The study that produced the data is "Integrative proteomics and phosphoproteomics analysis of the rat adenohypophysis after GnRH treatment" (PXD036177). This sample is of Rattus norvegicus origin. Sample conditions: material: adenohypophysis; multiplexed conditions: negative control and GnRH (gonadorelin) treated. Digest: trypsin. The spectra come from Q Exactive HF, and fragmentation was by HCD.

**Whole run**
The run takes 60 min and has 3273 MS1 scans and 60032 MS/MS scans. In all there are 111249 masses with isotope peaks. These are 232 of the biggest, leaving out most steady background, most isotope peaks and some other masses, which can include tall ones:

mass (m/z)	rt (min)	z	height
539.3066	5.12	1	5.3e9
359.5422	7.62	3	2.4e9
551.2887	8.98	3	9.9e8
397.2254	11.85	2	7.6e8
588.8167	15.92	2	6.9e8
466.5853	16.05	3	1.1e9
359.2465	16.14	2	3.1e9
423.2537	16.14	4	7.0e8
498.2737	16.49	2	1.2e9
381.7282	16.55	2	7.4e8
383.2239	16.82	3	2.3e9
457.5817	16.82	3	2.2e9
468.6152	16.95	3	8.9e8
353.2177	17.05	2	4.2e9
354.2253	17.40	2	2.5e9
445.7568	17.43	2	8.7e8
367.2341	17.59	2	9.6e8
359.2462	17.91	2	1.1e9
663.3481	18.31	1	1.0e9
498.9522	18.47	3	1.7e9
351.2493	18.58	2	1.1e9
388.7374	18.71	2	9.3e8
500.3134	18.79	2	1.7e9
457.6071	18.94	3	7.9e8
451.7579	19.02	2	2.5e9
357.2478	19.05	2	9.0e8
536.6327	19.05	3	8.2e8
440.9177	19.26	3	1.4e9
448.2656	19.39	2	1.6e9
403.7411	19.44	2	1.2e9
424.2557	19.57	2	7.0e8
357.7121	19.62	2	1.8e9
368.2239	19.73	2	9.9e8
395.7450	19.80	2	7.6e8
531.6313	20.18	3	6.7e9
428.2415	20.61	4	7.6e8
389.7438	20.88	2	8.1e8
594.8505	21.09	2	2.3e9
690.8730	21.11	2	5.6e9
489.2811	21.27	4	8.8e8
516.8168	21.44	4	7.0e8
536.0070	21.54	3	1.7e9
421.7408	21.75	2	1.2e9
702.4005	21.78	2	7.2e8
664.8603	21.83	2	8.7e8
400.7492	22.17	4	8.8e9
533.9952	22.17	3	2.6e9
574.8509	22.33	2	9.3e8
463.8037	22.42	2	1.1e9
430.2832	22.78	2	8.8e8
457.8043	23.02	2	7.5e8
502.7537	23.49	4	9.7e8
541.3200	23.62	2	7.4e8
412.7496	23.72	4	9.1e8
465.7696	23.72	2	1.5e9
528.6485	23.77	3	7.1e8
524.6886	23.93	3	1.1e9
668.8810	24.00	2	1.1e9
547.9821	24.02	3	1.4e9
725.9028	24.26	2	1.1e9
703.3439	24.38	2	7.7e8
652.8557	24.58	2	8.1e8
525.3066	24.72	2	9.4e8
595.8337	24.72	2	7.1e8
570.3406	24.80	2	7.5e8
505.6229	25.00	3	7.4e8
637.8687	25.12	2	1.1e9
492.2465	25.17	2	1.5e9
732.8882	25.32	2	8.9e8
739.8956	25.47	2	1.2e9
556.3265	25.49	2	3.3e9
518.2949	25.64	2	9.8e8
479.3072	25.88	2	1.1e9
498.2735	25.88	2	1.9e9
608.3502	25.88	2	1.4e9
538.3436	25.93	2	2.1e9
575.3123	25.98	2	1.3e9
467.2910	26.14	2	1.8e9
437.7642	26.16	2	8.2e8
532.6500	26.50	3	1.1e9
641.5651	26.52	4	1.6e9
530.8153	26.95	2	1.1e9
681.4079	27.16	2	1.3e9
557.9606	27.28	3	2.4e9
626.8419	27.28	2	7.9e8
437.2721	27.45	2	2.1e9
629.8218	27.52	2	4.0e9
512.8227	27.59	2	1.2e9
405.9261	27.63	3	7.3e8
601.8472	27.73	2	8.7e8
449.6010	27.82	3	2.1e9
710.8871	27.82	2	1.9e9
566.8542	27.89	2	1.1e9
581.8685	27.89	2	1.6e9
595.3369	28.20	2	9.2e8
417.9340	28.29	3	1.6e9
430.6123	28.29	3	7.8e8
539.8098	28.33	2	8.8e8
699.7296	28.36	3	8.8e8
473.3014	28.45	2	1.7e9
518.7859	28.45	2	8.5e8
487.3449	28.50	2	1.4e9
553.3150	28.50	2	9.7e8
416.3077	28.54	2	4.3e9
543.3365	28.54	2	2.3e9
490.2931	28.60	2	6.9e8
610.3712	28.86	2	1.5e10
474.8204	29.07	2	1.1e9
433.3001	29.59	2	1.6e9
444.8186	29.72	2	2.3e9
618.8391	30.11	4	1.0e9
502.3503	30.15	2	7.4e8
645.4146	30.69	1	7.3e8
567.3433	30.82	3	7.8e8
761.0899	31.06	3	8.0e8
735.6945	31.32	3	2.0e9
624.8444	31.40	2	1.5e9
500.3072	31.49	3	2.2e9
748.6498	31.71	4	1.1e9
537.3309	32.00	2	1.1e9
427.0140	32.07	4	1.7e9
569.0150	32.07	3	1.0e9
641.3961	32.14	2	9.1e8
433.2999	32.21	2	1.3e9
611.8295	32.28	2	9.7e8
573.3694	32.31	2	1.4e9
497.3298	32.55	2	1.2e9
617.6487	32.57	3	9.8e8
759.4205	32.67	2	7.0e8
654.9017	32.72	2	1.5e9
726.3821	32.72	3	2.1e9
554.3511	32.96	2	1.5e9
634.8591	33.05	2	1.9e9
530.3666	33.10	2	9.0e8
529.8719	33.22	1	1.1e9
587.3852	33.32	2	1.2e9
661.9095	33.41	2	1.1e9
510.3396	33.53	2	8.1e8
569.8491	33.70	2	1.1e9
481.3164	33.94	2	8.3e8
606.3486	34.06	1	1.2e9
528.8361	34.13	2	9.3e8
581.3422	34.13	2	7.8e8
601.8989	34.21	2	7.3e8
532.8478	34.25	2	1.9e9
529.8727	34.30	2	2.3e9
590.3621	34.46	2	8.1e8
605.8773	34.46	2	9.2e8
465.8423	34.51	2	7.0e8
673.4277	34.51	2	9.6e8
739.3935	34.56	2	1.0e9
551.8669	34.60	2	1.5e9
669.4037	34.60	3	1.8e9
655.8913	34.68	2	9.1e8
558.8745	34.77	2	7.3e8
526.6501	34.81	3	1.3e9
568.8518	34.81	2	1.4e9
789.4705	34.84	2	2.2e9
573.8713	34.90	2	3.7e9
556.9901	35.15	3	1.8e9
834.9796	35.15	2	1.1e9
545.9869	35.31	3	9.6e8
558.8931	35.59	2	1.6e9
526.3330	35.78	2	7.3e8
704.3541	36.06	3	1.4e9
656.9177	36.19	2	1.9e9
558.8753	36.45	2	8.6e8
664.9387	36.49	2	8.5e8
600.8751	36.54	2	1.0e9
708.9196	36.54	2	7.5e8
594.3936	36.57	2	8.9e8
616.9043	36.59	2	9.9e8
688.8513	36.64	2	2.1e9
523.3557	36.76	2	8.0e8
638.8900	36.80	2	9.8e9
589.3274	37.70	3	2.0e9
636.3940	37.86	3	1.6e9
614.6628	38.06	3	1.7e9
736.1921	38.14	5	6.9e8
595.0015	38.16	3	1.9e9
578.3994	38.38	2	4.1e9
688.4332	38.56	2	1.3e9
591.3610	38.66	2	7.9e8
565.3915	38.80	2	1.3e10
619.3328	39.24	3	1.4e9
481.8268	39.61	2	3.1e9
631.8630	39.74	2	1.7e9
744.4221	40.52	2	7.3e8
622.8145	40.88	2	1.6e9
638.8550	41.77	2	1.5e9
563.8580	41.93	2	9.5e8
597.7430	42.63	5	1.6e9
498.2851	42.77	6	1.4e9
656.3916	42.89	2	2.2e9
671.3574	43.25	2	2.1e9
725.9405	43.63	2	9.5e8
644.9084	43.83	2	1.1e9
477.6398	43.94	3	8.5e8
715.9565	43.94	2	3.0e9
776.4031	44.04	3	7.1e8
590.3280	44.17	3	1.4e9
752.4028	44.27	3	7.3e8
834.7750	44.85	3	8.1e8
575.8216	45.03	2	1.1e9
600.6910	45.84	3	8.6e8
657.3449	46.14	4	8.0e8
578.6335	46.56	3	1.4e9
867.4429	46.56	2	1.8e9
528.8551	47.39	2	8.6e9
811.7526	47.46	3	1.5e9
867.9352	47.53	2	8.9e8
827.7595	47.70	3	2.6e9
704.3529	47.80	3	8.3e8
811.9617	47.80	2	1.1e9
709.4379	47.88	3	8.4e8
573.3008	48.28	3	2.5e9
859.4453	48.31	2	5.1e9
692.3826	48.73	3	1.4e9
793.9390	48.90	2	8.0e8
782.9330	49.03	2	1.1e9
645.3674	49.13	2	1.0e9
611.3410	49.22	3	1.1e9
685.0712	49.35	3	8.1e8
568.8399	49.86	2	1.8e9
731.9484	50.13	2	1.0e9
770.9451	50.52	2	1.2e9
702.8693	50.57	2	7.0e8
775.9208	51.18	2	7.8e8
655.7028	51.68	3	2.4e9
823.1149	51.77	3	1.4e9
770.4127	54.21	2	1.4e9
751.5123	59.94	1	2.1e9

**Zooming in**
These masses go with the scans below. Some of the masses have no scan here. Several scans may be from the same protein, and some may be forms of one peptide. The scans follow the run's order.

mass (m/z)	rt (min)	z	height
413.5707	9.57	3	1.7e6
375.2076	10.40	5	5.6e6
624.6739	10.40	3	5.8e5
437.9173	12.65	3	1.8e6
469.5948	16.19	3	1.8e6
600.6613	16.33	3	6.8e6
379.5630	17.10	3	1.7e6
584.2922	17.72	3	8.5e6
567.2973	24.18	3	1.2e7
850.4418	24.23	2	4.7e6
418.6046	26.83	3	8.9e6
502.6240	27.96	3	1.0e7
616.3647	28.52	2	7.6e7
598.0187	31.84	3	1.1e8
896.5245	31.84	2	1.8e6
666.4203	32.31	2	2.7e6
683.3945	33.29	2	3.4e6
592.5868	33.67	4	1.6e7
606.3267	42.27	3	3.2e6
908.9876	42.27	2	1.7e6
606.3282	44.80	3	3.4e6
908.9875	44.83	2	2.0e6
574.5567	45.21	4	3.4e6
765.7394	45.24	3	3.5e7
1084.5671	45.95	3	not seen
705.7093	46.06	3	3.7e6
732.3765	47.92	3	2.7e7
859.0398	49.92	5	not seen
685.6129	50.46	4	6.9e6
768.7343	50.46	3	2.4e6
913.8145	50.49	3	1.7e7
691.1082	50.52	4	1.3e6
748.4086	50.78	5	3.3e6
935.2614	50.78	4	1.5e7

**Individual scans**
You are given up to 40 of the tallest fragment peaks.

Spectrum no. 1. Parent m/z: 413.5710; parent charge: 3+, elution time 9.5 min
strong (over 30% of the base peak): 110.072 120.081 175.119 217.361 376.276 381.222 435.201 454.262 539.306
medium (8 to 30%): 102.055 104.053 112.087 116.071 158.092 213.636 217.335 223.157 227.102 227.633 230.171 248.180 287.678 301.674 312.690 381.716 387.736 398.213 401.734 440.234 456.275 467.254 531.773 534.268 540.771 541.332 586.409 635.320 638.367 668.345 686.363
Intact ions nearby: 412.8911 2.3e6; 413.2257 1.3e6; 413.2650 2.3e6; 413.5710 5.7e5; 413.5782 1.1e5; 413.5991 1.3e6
Explained peaks:
* 110.072 = imm H
* 112.087 = imm R-NH3
* 120.081 = imm F
* 158.092 = y1-NH3
* 175.119 = y1
* 227.633 = b2²⁺
* 230.171 = intact tag
* 440.234 = y3
* 454.262 = b2
* 539.306 = y4
* 638.367 = y5
Peptide candidates:
  (tmt)-SHFVVHQR (0.99)
Protein: Zfp9 protein (Zfp9, B2GV60)

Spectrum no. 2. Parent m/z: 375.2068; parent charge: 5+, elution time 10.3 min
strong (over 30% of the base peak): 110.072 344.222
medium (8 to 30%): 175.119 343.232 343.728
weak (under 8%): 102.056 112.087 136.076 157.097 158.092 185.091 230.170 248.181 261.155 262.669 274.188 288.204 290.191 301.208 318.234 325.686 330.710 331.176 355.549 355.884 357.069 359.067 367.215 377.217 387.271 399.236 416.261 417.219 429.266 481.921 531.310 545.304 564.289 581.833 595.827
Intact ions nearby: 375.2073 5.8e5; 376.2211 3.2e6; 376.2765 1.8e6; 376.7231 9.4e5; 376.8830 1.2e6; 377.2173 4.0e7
Explained peaks:
* 102.056 = imm E
* 110.072 = imm H
* 112.087 = imm R-NH3
* 158.092 = y1-NH3
* 175.119 = y1
* 230.170 = intact tag
* 288.204 = y2
* 301.208 = b1
* 399.236 = y3-NH3
* 416.261 = y3
* 429.266 = b2
* 481.921 = y11³⁺
* 531.310 = b7²⁺
* 545.304 = y4
* 595.827 = b8²⁺
Peptide candidates:
  (tmt)-AQHIRPEEHEQLR (0.99)
Protein: Uveal autoantigen with coiled-coil domains and ankyrin repeats (Uaca, A6J551)

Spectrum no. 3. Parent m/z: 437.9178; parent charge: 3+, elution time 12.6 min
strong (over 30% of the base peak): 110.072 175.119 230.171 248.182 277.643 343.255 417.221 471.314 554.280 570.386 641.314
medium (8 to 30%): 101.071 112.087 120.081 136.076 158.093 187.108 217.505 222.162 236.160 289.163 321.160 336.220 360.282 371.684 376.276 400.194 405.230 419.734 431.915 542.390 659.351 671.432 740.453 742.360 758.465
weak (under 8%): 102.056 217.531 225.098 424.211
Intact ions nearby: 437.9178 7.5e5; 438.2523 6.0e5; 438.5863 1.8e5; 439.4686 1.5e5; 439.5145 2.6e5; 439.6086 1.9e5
Explained peaks:
* 101.071 = imm Q
* 110.072 = imm H
* 112.087 = imm R-NH3
* 158.093 = y1-NH3
* 175.119 = y1
* 225.098 = SH internal
* 230.171 = intact tag
* 277.643 = y4²⁺
* 289.163 = y2
* 321.160 = y5²⁺
* 343.255 = b1
* 371.684 = y6²⁺
* 400.194 = y3-NH3
* 417.221 = y3
* 431.915 = p-H2O³⁺
* 471.314 = b2
* 542.390 = a3
* 554.280 = y4
* 570.386 = b3
* 641.314 = y5
* 671.432 = b4
* 740.453 = b5-H2O
* 742.360 = y6
* 758.465 = b5
Peptide candidates:
  (tmt)-IQVTSHQNR (0.99)
Protein: Ubiquitin-like modifier-activating enzyme 1 (Uba1, Q5U300)

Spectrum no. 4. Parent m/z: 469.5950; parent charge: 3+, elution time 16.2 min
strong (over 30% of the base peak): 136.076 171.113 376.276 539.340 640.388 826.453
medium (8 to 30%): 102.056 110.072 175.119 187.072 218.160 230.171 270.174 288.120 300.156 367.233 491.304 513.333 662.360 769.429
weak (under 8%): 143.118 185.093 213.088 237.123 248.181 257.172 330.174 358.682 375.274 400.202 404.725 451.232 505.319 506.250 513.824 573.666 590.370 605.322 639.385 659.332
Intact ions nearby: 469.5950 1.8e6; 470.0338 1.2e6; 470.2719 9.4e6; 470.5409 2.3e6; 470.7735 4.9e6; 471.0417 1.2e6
Explained peaks:
* 110.072 = imm H
* 136.076 = imm Y
* 230.171 = intact tag
* 288.120 = Q(deam)GT internal
* 330.174 = b3²⁺
* 358.682 = b4²⁺
* 367.233 = b1
* 376.276 = y1
* 400.202 = b5-H2O²⁺
* 491.304 = y2
* 590.370 = y3
* 659.332 = b3
Peptide candidates:
  (tmt)-HYQ(deam)GTVDK(tmt) (0.98)
Protein: Syntaxin-binding protein 1 (Stxbp1, P61765)

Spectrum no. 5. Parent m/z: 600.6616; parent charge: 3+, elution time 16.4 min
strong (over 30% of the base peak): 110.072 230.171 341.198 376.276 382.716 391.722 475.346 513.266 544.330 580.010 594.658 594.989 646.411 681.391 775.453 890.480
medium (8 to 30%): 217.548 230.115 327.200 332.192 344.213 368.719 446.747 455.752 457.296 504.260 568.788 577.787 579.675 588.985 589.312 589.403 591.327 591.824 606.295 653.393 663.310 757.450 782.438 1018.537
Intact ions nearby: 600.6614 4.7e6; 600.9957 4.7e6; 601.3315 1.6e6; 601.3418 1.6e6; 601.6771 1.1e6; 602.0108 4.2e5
Explained peaks:
* 110.072 = imm H
* 230.115 = TQ internal
* 230.171 = intact tag
* 332.192 = b4-H2O²⁺
* 341.198 = b4²⁺
* 344.213 = b1
* 376.276 = y1
* 382.716 = b5-H2O²⁺
* 391.722 = b5²⁺
* 446.747 = b6-H2O²⁺
* 455.752 = b6²⁺
* 457.296 = b2
* 475.346 = y2
* 504.260 = b7-H2O²⁺
* 513.266 = b7²⁺
* 544.330 = b3
* 577.787 = b8²⁺
* 594.658 = p-H2O³⁺
* 594.989 = p-NH3³⁺
* 606.295 = b9²⁺
* 646.411 = y4
* 653.393 = a4
* 681.391 = b4
* 757.450 = y5-H2O
* 775.453 = y5
* 782.438 = b5
* 890.480 = y6
* 1018.537 = y7
Peptide candidates:
  (tmt)-NLSHTQDEGNVK(tmt) (0.99)
Protein: Uveal autoantigen with coiled-coil domains and ankyrin repeats (Uaca, A6J551)

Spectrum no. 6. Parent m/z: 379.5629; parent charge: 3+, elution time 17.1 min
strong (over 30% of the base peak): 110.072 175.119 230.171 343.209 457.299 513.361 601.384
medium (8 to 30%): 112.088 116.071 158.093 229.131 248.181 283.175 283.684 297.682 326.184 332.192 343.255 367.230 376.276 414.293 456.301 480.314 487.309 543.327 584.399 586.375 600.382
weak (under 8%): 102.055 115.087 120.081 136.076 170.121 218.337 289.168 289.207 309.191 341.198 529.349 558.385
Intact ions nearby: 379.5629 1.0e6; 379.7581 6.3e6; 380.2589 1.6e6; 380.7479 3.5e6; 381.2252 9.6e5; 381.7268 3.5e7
Explained peaks:
* 110.072 = imm H
* 112.088 = imm R-NH3
* 158.093 = y1-NH3
* 175.119 = y1
* 229.131 = y2-NH3
* 230.171 = intact tag
* 289.168 = b3-NH3²⁺
* 297.682 = b3²⁺
* 326.184 = y3-NH3
* 332.192 = b4-H2O²⁺
* 341.198 = b4²⁺
* 343.209 = y3
* 343.255 = b1
* 457.299 = b2
* 543.327 = y5
Peptide candidates:
  (tmt)-LNHSLPAR (0.99)
Protein: Centrosomal protein 152 (Cep152, A0ABK0M6U6)

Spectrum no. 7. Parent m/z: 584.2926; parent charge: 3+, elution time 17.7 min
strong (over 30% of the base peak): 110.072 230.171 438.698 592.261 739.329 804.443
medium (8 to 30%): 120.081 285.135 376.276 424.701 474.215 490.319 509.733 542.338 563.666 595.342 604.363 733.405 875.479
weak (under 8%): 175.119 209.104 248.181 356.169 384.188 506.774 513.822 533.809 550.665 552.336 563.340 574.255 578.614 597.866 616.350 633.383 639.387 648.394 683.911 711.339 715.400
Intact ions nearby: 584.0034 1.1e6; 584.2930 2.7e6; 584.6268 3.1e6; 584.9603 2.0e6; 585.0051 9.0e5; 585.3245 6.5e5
Explained peaks:
* 110.072 = imm H
* 120.081 = imm F
* 209.104 = HA internal
* 230.171 = intact tag
* 285.135 = FH internal
* 356.169 = FHA internal
* 376.276 = y1
* 438.698 = b5²⁺
* 474.215 = b6²⁺
* 490.319 = y2
* 506.774 = y7²⁺
* 509.733 = b7²⁺
* 574.255 = b8²⁺
* 578.614 = p-NH3³⁺
* 592.261 = b3
* 604.363 = y3
* 711.339 = a4
* 715.400 = y4-H2O
* 733.405 = y4
* 739.329 = b4
* 804.443 = y5
* 875.479 = y6
Peptide candidates:
  (tmt)-SC(cam)DFHAAENNK(tmt) (0.99)
Protein: Protein 4.2 (Epb42, A6HPL9)

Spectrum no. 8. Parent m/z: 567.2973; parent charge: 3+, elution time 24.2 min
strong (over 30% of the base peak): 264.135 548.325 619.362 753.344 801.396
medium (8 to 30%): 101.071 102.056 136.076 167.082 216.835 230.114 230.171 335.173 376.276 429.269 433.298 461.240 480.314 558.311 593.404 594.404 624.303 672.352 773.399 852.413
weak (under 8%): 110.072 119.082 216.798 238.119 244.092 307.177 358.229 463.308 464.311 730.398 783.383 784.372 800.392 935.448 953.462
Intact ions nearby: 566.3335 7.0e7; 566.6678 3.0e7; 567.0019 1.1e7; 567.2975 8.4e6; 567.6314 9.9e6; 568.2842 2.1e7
Explained peaks:
* 101.071 = imm Q
* 102.056 = imm E
* 136.076 = imm Y
* 230.171 = intact tag
* 244.092 = AN(deam)G internal
* 376.276 = y1
* 433.298 = y2
* 461.240 = b2
* 548.325 = y3
* 619.362 = y4
* 624.303 = b3
* 730.398 = y5-NH3
* 753.344 = b4
* 852.413 = b5
* 935.448 = b6-H2O
* 953.462 = b6
Peptide candidates:
  (tmt)-C(cam)AYEVTQAN(deam)GK(tmt) (0.99)
Protein: Syntaxin-binding protein 1 (Stxbp1, P61765)

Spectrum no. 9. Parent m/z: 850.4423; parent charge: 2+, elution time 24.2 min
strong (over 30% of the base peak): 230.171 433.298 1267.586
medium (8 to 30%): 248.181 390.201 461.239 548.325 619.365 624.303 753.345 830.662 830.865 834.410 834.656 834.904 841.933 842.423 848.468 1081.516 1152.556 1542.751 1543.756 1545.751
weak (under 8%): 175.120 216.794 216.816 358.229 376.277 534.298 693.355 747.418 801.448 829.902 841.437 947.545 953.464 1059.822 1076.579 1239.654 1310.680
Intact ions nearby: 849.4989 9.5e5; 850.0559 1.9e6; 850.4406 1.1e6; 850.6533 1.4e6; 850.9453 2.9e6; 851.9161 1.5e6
The same neutral mass as scan 8, in a different charge state and at about the same time. Shared peaks include scan 8's b2, b3, b4, b6, y1, y2, y3 and y4.
Explained peaks:
* 230.171 = intact tag
* 376.277 = y1
* 390.201 = b1
* 433.298 = y2
* 461.239 = b2
* 548.325 = y3
* 619.365 = y4
* 624.303 = b3
* 747.418 = y5
* 753.345 = b4
* 834.410 = b5-H2O
* 841.437 = p-H2O²⁺
* 841.933 = p-NH3²⁺
* 848.468 = y6
* 947.545 = y7
* 953.464 = b6
* 1076.579 = y8
* 1081.516 = b7
* 1152.556 = b8
* 1239.654 = y9
* 1267.586 = b9
* 1310.680 = y10
Peptide candidates:
  (tmt)-C(cam)AYEVTQAN(deam)GK(tmt) (0.99)
Protein: Syntaxin-binding protein 1 (Stxbp1, P61765)

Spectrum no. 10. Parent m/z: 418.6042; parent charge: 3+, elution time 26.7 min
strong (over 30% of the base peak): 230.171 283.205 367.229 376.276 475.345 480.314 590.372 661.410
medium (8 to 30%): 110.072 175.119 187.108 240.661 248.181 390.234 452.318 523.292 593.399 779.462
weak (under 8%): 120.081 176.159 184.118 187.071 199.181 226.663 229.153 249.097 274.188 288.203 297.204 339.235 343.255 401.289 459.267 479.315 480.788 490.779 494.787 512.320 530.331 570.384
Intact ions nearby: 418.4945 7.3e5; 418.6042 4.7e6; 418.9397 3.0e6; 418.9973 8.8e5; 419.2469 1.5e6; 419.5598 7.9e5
Explained peaks:
* 110.072 = imm H
* 184.118 = b1²⁺
* 187.071 = AD internal
* 230.171 = intact tag
* 240.661 = b2²⁺
* 297.204 = b3²⁺
* 339.235 = a1
* 367.229 = b1
* 376.276 = y1
* 390.234 = b5²⁺
* 452.318 = a2
* 475.345 = y2
* 480.314 = b2
* 590.372 = y3
* 593.399 = b3
* 661.410 = y4
* 779.462 = b5
Peptide candidates:
  (tmt)-HLIADVK(tmt) (0.99)
Protein: Solute carrier family 15 member 2 (Slc15a2, Q63424)

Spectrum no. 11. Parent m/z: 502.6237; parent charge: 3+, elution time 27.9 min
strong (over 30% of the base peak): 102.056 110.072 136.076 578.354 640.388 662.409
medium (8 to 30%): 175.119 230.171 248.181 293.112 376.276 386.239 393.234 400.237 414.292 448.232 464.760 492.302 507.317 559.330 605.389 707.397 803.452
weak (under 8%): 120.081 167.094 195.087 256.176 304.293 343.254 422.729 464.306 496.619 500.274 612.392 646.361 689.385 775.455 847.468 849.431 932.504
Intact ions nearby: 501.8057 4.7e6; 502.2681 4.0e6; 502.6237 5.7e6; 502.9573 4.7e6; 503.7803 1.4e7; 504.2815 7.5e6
Explained peaks:
* 102.056 = imm E
* 110.072 = imm H
* 136.076 = imm Y
* 167.094 = GH-CO internal
* 195.087 = GH internal
* 230.171 = intact tag
* 376.276 = y1
* 393.234 = b1
* 400.237 = b5²⁺
* 422.729 = y5²⁺
* 464.306 = a2
* 464.760 = b6²⁺
* 492.302 = b2
* 496.619 = p-H2O³⁺
* 500.274 = b7²⁺
* 507.317 = y2
* 578.354 = y3
* 605.389 = b3
* 662.409 = b4
* 689.385 = y4-H2O
* 707.397 = y4
Peptide candidates:
  (tmt)-YVLGHEAMK(tmt) (0.99)
Protein: Ubiquitin-like modifier-activating enzyme 1 (Uba1, Q5U300)

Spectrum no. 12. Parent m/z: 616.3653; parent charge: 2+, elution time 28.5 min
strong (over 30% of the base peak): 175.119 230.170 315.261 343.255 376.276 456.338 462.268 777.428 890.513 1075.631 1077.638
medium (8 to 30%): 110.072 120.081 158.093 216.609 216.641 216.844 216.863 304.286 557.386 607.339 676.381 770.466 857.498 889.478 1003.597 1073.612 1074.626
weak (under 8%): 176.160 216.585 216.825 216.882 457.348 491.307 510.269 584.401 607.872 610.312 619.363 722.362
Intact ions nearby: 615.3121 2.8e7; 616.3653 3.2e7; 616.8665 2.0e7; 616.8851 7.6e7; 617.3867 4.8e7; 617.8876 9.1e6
Explained peaks:
* 158.093 = y1-NH3
* 175.119 = y1
* 230.170 = intact tag
* 315.261 = a1
* 343.255 = b1
* 456.338 = b2
* 462.268 = y4
* 584.401 = b3
* 770.466 = b5
* 889.478 = y8
Peptide candidates:
  (tmt)-LLQADTSVR (0.65)
  another sequence or form (0.35)
Protein: Deoxyguanosine kinase (Dguok, D3ZDE4), if the peptide is right

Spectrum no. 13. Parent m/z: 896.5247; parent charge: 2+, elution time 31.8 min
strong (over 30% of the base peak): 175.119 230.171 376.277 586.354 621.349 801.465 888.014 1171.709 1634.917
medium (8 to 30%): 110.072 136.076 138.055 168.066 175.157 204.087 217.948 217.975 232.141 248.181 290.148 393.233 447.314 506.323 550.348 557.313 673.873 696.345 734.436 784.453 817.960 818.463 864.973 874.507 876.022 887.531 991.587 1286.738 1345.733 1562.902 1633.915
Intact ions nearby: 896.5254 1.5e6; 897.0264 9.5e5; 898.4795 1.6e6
Explained peaks:
* 136.076 = imm Y
* 230.171 = intact tag
* 376.277 = y1
* 393.233 = b1
* 447.314 = y2
* 506.323 = b2
* 586.354 = y8²⁺
* 621.349 = b3
* 734.436 = b4
* 784.453 = y5-NH3
* 801.465 = y5
* 887.531 = p-H2O²⁺
* 888.014 = p-NH3²⁺
* 991.587 = b6
* 1171.709 = y8
* 1286.738 = y9
* 1345.733 = b9
Peptide candidates:
  (tmt)-YIDITRPQEAK(tmt) (0.99)
Protein: Reticulon-1 (Rtn1, Q64548)

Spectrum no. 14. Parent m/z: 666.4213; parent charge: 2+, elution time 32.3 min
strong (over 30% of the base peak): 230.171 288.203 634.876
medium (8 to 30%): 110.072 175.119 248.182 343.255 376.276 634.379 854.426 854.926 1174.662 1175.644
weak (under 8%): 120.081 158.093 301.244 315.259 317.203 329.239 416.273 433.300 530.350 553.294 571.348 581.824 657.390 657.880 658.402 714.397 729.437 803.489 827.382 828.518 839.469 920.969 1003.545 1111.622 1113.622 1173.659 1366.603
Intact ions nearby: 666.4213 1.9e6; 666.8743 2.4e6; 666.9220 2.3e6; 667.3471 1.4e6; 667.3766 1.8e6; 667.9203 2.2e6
Explained peaks:
* 230.171 = intact tag
* 317.203 = b1
* 376.276 = y1
* 416.273 = b2
* 658.402 = b4
* 729.437 = b5
* 803.489 = y5
* 828.518 = b6
Peptide candidates:
  (tmt)-SVLQ(deam)AVQK(tmt) (0.85)
  (tmt)-SVIQ(deam)AVQK(tmt) (0.05)
I/L variants: identical fragment masses.
Protein: Reticulon-1 (Rtn1, Q64548) (or a close relative)

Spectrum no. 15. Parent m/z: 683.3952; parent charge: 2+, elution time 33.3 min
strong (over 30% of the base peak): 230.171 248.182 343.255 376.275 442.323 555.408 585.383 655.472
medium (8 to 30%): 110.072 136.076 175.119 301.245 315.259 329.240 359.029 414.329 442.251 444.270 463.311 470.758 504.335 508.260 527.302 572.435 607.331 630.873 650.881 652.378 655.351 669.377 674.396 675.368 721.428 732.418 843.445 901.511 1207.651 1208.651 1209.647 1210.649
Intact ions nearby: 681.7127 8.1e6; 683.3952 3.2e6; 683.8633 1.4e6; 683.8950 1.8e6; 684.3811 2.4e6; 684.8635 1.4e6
Explained peaks:
* 230.171 = intact tag
* 301.245 = a1
* 329.240 = b1
* 376.275 = y1
* 444.270 = b2
* 463.311 = y2
* 674.396 = p-H2O²⁺
Peptide candidates:
  (tmt)-VDLC(cam)SVSK(tmt) (0.75)
  (tmt)-LLEAC(cam)SSK(tmt) (0.05)
  another sequence or form (0.20)
Another sequence also explains some of the peaks.
Protein: WW and C2 domain containing 2 (Wwc2, D4AEJ5), if the peptide is right

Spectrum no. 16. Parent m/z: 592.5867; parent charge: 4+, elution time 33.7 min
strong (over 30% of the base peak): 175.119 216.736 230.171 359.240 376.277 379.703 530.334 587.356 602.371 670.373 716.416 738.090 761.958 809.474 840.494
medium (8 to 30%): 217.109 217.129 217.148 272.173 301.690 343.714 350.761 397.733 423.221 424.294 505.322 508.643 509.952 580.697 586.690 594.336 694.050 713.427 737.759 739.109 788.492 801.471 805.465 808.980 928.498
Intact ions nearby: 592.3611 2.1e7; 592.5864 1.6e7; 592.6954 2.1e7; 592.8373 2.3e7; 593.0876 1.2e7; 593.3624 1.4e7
Explained peaks:
* 175.119 = y1
* 230.171 = intact tag
* 343.714 = y6²⁺
* 359.240 = y3
* 379.703 = b4²⁺
* 423.221 = b5²⁺
* 509.952 = b9³⁺
* 587.356 = y5
* 594.336 = b12³⁺
* 670.373 = b14³⁺
* 694.050 = b15³⁺
* 713.427 = y11²⁺
* 761.958 = y12²⁺
* 805.465 = y13²⁺
* 840.494 = y8
Peptide candidates:
  (tmt)-REQDSPPMK(tmt)PGVLDAIR (0.99)
Protein: Reticulon-1 (Rtn1, Q64548)

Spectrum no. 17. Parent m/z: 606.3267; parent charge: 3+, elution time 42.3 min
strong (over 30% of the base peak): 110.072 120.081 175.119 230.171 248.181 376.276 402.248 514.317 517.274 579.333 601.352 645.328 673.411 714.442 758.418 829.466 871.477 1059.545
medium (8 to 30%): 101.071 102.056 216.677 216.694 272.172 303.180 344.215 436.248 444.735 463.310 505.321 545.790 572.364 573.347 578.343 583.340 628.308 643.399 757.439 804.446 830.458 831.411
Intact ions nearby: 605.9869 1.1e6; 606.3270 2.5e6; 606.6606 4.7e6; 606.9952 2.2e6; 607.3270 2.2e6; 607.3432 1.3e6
Explained peaks:
* 101.071 = imm Q
* 102.056 = imm E
* 175.119 = y1
* 230.171 = intact tag
* 303.180 = y2
* 344.215 = b1
* 402.248 = y3
* 514.317 = b3
* 517.274 = y4
* 583.340 = b4-H2O
* 601.352 = b4
* 628.308 = y5-NH3
* 645.328 = y5
* 714.442 = b5
* 758.418 = y6
* 829.466 = b6
* 1059.545 = b8
Peptide candidates:
  (tmt)-NLGSIN(deam)TELQDVQR (0.99)
Protein: Vesicle-trafficking protein SEC22b (Sec22b, Q4KM74)

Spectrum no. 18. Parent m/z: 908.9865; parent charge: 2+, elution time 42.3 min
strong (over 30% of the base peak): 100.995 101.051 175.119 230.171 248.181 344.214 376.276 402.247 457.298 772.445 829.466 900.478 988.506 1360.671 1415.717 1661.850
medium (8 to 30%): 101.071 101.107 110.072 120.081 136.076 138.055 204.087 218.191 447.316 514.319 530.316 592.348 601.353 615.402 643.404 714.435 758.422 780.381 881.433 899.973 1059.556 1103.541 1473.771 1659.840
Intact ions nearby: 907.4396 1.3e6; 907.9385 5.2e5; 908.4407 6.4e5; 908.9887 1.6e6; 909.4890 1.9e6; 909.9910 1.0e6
Same neutral mass as scan 17, in a different charge state and at about the same time. Shared peaks include that scan's b3, b4, b5, b6, b8, y1, y3 and y6.
Explained peaks:
* 101.071 = imm Q
* 175.119 = y1
* 230.171 = intact tag
* 344.214 = b1
* 402.247 = y3
* 457.298 = b2
* 514.319 = b3
* 601.353 = b4
* 714.435 = b5
* 758.422 = y6
* 829.466 = b6
* 899.973 = p-H2O²⁺
* 900.478 = p-NH3²⁺
* 988.506 = y8
* 1059.556 = b8
* 1103.541 = y9
* 1360.671 = y12
* 1415.717 = b11
* 1473.771 = y13
Peptide candidates:
  (tmt)-NLGSIN(deam)TELQDVQR (0.99)
Protein: Vesicle-trafficking protein SEC22b (Sec22b, Q4KM74)

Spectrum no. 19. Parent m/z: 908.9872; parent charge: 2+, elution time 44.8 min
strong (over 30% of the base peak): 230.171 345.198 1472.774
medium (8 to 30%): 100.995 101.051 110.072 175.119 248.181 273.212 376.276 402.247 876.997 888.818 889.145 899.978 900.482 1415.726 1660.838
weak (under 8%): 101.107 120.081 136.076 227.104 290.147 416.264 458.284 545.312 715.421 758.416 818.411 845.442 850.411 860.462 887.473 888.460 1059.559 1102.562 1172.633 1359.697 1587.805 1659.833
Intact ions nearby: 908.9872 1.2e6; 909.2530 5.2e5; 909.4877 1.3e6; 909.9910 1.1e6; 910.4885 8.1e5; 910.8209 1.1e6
Same precursor as scan 18, but 3 min later. A modification may sit on another residue here, which would move the fragments between the two sites. The peaks in common include that scan's b8, b11, y1, y3 and y6.
Explained peaks:
* 175.119 = y1
* 230.171 = intact tag
* 345.198 = b1
* 402.247 = y3
* 458.284 = b2
* 715.421 = b5
* 758.416 = y6
* 887.473 = y7
* 899.978 = p-H2O²⁺
* 900.482 = p-NH3²⁺
* 1059.559 = b8
* 1102.562 = y9
* 1172.633 = b9
* 1359.697 = y12
* 1415.726 = b11
* 1472.774 = y13
Peptide candidates:
  (tmt)-N(deam)LGSINTELQDVQR (0.99)
Protein: Vesicle-trafficking protein SEC22b (Sec22b, Q4KM74)

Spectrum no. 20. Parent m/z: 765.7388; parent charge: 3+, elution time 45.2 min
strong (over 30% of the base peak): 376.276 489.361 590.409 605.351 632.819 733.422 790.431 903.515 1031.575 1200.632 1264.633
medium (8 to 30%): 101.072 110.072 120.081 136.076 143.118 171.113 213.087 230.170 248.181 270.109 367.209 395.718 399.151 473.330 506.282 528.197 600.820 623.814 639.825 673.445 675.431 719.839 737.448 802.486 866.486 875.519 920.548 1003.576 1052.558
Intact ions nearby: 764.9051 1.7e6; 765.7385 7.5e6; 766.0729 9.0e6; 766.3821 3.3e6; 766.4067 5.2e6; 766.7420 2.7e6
Explained peaks:
* 101.072 = imm Q
* 120.081 = imm F
* 143.118 = GL-CO internal
* 171.113 = GL internal
* 213.087 = PN(deam) internal
* 230.170 = intact tag
* 270.109 = PN(deam)G internal
* 376.276 = y1
* 399.151 = PN(deam)GE internal
* 489.361 = y2
* 506.282 = b2
* 528.197 = PN(deam)GEE internal
* 590.409 = y3
* 600.820 = y9-CH4SO²⁺
* 605.351 = b3
* 623.814 = y9-H2O²⁺
* 632.819 = y9²⁺
* 673.445 = y4-CH4SO
* 737.448 = y4
* 790.431 = b5
* 802.486 = y5-CH4SO
* 866.486 = y5
* 875.519 = a6
* 903.515 = b6
* 1003.576 = a7
* 1031.575 = b7
* 1052.558 = y7
* 1200.632 = y9-CH4SO
* 1264.633 = y9
Peptide candidates:
  (tmt)-FEVQGLQPN(deam)GEEM(ox)TLK(tmt) (0.95)
Protein: Ubiquitin-like modifier-activating enzyme 1 (Uba1, Q5U300)

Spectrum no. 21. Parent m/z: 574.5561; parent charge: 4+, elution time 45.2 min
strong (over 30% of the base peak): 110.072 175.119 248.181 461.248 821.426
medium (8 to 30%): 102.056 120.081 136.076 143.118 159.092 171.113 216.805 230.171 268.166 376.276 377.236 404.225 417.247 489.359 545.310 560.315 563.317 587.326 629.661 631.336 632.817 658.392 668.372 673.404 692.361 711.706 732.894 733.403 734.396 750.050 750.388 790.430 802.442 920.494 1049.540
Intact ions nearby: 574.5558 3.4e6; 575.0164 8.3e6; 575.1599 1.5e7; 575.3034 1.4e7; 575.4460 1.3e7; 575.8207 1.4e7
Explained peaks:
* 102.056 = imm E
* 120.081 = imm F
* 230.171 = intact tag
* 376.276 = y1
* 377.236 = b1
* 489.359 = y2
* 632.817 = y9²⁺
* 733.403 = b4
* 790.430 = b5
Peptide candidates:
  (tmt)-FEVQGLQPN(deam)GEEM(ox)TLK(tmt) (0.45)
  another sequence or form (0.55)
Protein: Ubiquitin-like modifier-activating enzyme 1 (Uba1, Q5U300), if the peptide is right

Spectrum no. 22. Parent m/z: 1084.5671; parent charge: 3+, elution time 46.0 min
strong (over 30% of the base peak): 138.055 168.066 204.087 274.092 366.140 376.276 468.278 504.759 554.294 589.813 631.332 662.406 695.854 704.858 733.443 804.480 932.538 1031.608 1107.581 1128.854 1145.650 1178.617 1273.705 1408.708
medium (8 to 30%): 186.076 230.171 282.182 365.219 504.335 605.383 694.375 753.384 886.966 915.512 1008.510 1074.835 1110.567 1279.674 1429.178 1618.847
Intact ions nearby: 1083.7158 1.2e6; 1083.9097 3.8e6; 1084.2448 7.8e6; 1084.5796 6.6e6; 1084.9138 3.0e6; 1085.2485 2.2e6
Explained peaks:
* 230.171 = intact tag
* 282.182 = PIA internal
* 376.276 = y1
* 468.278 = b2
* 504.335 = y2
* 504.759 = b6²⁺
* 554.294 = b7²⁺
* 589.813 = b8²⁺
* 605.383 = y3
* 631.332 = b9-H2O²⁺
* 662.406 = y4
* 694.375 = b4
* 695.854 = b10-H2O²⁺
* 704.858 = b10²⁺
* 733.443 = y5
* 753.384 = b11²⁺
* 804.480 = y6
* 886.966 = b14-H2O²⁺
* 915.512 = y7-NH3
* 932.538 = y7
* 1008.510 = b6
* 1031.608 = y8
* 1107.581 = b7
* 1145.650 = y9
* 1178.617 = b8
* 1273.705 = y10
* 1279.674 = b9
* 1408.708 = b10
* 1618.847 = b12
Peptide candidates:
  (tmt)-THPEWQVATEPIATWQNVQAAGTQK(tmt) with an M+2 precursor (0.50)
  (tmt)-THPEWQVATEPIATWQ(deam)NVQAAGTQK(tmt) with an M+1 precursor (0.35)
  another sequence or form (0.15)
A deamidated peptide is hard to tell from a heavier isotope of the unmodified one.
Protein: Deoxyguanosine kinase (Dguok, D3ZDE4)

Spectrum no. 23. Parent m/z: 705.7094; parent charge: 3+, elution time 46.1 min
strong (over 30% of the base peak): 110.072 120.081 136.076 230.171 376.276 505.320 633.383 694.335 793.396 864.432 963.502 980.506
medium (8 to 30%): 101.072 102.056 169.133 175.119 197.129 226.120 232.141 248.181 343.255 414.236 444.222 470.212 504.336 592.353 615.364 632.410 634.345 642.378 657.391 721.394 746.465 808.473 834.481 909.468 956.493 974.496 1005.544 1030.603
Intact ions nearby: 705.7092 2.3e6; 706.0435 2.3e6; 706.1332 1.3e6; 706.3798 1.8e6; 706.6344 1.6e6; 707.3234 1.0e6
Explained peaks:
* 101.072 = imm Q
* 102.056 = imm E
* 120.081 = imm F
* 136.076 = imm Y
* 230.171 = intact tag
* 376.276 = y1
* 505.320 = y2
* 615.364 = y3-H2O
* 633.383 = y3
* 746.465 = y4
* 793.396 = b5
* 864.432 = b6
* 963.502 = b7
* 1005.544 = y7
Peptide candidates:
  (tmt)-YDGQ(deam)VAVFGSDLQEK(tmt) (0.95)
Protein: Ubiquitin-like modifier-activating enzyme 1 (Uba1, Q5U300)

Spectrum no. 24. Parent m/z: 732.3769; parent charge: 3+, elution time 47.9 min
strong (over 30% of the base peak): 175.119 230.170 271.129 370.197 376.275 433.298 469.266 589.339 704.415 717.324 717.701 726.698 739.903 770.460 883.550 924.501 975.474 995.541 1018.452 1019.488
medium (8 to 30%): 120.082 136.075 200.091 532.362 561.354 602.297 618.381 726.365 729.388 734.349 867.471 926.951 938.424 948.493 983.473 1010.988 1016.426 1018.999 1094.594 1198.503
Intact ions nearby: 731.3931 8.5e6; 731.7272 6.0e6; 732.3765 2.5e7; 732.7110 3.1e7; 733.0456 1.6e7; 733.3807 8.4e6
Explained peaks: none
Peptide candidates: unidentified

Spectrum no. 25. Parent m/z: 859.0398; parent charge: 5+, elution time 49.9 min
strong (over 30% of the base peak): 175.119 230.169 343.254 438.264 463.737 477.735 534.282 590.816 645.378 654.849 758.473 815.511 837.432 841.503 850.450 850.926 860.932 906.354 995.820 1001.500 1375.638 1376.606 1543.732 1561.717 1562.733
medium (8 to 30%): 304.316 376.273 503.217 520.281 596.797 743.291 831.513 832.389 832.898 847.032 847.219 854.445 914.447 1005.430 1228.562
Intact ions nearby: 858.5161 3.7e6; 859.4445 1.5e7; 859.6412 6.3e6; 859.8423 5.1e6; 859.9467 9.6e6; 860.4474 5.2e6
Explained peaks: none
Peptide candidates: unknown

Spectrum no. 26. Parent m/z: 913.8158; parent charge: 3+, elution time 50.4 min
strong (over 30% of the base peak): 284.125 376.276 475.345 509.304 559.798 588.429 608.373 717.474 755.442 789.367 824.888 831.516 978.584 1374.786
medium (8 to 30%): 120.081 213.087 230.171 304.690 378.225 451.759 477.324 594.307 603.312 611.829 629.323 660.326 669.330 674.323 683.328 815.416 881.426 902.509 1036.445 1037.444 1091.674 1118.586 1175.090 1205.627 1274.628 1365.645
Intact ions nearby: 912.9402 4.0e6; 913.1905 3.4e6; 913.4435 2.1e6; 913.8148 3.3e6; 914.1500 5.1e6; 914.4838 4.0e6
Explained peaks:
* 120.081 = imm F
* 213.087 = PD internal
* 230.171 = intact tag
* 284.125 = PDA internal
* 304.690 = b4²⁺
* 376.276 = y1
* 378.225 = b5²⁺
* 451.759 = b6²⁺
* 475.345 = y2
* 509.304 = b3
* 559.798 = b8²⁺
* 588.429 = y3
* 594.307 = b9-H2O²⁺
* 603.312 = b9²⁺
* 608.373 = b4
* 674.323 = b10-H2O²⁺
* 683.328 = b10²⁺
* 717.474 = y4
* 755.442 = b5
* 789.367 = b12²⁺
* 824.888 = b13²⁺
* 831.516 = y5
* 881.426 = b14²⁺
* 902.509 = b6
* 978.584 = y6
* 1091.674 = y7
* 1118.586 = b8
* 1205.627 = b9
* 1365.645 = b10
* 1374.786 = y10
Peptide candidates:
  (tmt)-AAHVFFTDSC(cam)PDALFNELVK(tmt) (0.99)
Protein: Syntaxin-binding protein 1 (Stxbp1, P61765)

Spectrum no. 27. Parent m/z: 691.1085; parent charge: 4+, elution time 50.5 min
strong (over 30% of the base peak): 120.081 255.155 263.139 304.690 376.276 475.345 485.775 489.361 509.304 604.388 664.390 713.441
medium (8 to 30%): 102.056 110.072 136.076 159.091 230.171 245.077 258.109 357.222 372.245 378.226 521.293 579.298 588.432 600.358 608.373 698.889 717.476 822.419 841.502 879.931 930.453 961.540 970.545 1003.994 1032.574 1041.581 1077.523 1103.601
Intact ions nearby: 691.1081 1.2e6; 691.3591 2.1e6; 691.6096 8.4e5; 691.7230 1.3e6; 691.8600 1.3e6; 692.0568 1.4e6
Compared with scan 26, this peptide measures about 21.98 Da heavier. The peaks in common include scan 26's b3, b4, b4²⁺, b5²⁺, y1, y2, y3 and y4.
Explained peaks:
* 102.056 = imm E
* 110.072 = imm H
* 120.081 = imm F
* 230.171 = intact tag
* 255.155 = b3²⁺
* 304.690 = b4²⁺
* 372.245 = b2
* 376.276 = y1
* 378.226 = b5²⁺
* 475.345 = y2
* 509.304 = b3
* 588.432 = y3
* 608.373 = b4
* 698.889 = y10²⁺
* 717.476 = y4
* 822.419 = y12²⁺
* 879.931 = y13²⁺
* 930.453 = y14²⁺
* 1003.994 = y15²⁺
* 1077.523 = y16²⁺
Peptide candidates:
  (tmt)-AAHVFFTDSC(cam)PDALFNELVK(tmt) with a sodium ion in place of a proton (+21.982 Da); the site is not settled (0.90)
Protein: Syntaxin-binding protein 1 (Stxbp1, P61765)

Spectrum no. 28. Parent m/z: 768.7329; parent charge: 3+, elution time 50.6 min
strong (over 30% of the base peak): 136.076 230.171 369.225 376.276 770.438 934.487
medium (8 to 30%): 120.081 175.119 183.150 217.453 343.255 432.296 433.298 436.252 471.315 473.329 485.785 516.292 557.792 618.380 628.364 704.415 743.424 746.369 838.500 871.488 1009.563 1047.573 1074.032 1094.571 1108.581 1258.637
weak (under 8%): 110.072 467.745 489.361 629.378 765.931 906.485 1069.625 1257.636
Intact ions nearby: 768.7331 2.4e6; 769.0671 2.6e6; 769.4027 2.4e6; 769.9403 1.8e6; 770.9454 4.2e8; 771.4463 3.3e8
Explained peaks:
* 120.081 = imm F
* 136.076 = imm Y
* 175.119 = y1
* 230.171 = intact tag
* 343.255 = b1
* 369.225 = y3
* 471.315 = b2
* 516.292 = y4
* 618.380 = b3
* 629.378 = y5
* 743.424 = y6
* 906.485 = y7
* 934.487 = b6
* 1047.573 = b7
* 1094.571 = y9
* 1257.636 = y10
* 1258.637 = y10 M+1
Peptide candidates:
  (tmt)-LQFSNDIYSTYNLFPPR (0.99)
Protein: m7GpppX diphosphatase (Dcps, Q8K4F7)

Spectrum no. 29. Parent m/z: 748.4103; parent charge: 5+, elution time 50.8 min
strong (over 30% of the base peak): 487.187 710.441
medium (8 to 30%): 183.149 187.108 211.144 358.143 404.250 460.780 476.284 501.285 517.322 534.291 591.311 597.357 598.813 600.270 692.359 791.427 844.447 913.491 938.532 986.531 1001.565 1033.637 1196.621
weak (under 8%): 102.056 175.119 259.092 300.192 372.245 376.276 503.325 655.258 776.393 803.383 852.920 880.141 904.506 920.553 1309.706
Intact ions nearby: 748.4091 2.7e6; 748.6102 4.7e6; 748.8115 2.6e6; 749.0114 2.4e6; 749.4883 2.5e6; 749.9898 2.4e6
Explained peaks:
* 102.056 = imm E
* 175.119 = y1
* 460.780 = b6²⁺
* 476.284 = y4
* 501.285 = y9²⁺
* 517.322 = b7²⁺
* 591.311 = y5
* 655.258 = PPEDSE internal
* 692.359 = y6
* 791.427 = y7
* 844.447 = b13²⁺
* 880.141 = b22³⁺
* 904.506 = y8
* 920.553 = b6
* 1001.565 = y9
* 1033.637 = b7
Peptide candidates:
  (tmt)-LIQHAQIPPEDSEIITNMAHLGVPIVTDSTLR (0.90)
Protein: Syntaxin-binding protein 1 (Stxbp1, P61765)

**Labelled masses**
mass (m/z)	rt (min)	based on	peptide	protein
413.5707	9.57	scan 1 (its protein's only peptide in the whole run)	(tmt)-SHFVVHQR	Zfp9 (rests on one peptide)
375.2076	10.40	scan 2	(tmt)-AQHIRPEEHEQLR	Uaca
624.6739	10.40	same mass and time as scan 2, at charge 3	(tmt)-AQHIRPEEHEQLR	Uaca
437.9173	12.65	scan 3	(tmt)-IQVTSHQNR	Uba1
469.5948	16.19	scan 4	(tmt)-HYQ(deam)GTVDK(tmt)	Stxbp1
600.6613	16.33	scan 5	(tmt)-NLSHTQDEGNVK(tmt)	Uaca
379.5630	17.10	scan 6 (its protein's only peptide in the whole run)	(tmt)-LNHSLPAR	Cep152 (rests on one peptide)
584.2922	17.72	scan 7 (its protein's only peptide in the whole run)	(tmt)-SC(cam)DFHAAENNK(tmt)	Epb42 (rests on one peptide)
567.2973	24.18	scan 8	(tmt)-C(cam)AYEVTQAN(deam)GK(tmt)	Stxbp1
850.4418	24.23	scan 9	(tmt)-C(cam)AYEVTQAN(deam)GK(tmt)	Stxbp1
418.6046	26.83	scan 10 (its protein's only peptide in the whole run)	(tmt)-HLIADVK(tmt)	Slc15a2 (rests on one peptide)
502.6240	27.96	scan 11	(tmt)-YVLGHEAMK(tmt)	Uba1
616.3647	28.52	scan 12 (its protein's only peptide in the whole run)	(tmt)-LLQADTSVR (uncertain)	Dguok, if the peptide is right (rests on one peptide)
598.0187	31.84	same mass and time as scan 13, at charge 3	(tmt)-YIDITRPQEAK(tmt)	Rtn1
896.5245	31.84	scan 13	(tmt)-YIDITRPQEAK(tmt)	Rtn1
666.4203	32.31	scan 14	(tmt)-SVLQ(deam)AVQK(tmt)	Rtn1 (or a close relative)
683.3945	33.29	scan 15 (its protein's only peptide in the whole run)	(tmt)-VDLC(cam)SVSK(tmt) (uncertain)	Wwc2, if the peptide is right (rests on one peptide)
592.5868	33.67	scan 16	(tmt)-REQDSPPMK(tmt)PGVLDAIR	Rtn1
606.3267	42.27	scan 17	(tmt)-NLGSIN(deam)TELQDVQR	Sec22b
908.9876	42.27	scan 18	(tmt)-NLGSIN(deam)TELQDVQR	Sec22b
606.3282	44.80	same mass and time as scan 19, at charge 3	(tmt)-N(deam)LGSINTELQDVQR	Sec22b
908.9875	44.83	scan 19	(tmt)-N(deam)LGSINTELQDVQR	Sec22b
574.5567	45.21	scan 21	(tmt)-FEVQGLQPN(deam)GEEM(ox)TLK(tmt) (only a guess)	Uba1, if the peptide is right
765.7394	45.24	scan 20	(tmt)-FEVQGLQPN(deam)GEEM(ox)TLK(tmt)	Uba1
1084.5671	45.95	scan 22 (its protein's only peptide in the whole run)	(tmt)-THPEWQVATEPIATWQNVQAAGTQK(tmt) with an M+2 precursor (uncertain)	Dguok (rests on one peptide)
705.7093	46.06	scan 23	(tmt)-YDGQ(deam)VAVFGSDLQEK(tmt)	Uba1
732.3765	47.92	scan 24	unassigned	-
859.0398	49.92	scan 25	unassigned	-
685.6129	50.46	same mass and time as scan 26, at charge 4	(tmt)-AAHVFFTDSC(cam)PDALFNELVK(tmt)	Stxbp1
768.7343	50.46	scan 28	(tmt)-LQFSNDIYSTYNLFPPR	Dcps
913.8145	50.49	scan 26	(tmt)-AAHVFFTDSC(cam)PDALFNELVK(tmt)	Stxbp1
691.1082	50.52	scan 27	(tmt)-AAHVFFTDSC(cam)PDALFNELVK(tmt) plus a sodium ion in place of a proton (+21.982 Da), site not determined	Stxbp1
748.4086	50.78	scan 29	(tmt)-LIQHAQIPPEDSEIITNMAHLGVPIVTDSTLR	Stxbp1
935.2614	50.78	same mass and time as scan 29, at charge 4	(tmt)-LIQHAQIPPEDSEIITNMAHLGVPIVTDSTLR	Stxbp1

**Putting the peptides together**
- Scans 2 and 5: 2 peptides of Uveal autoantigen with coiled-coil domains and ankyrin repeats (Uaca, A6J551). These scans cover residues 278-289 and 678-690 of its 1408 residues.
- Scans 3, 11, 20 and 23: 4 peptides of Ubiquitin-like modifier-activating enzyme 1 (Uba1, Q5U300). These scans cover residues 60-68, 451-465, 543-551 and 958-973 of its 1058 residues. Scan 21 may belong here too.
- Scans 4, 8, 9, 26, 27 and 29: 4 peptides of Syntaxin-binding protein 1 (Stxbp1, P61765). These scans cover residues 101-120, 357-364, 426-457 and 552-562 of its 594 residues.
- Scans 13, 14 and 16: 3 peptides of Reticulon-1 (Rtn1, Q64548). These scans cover residues 194-204, 481-497 and 644-651 of its 777 residues. 1 of the peptides could also come from a close relative.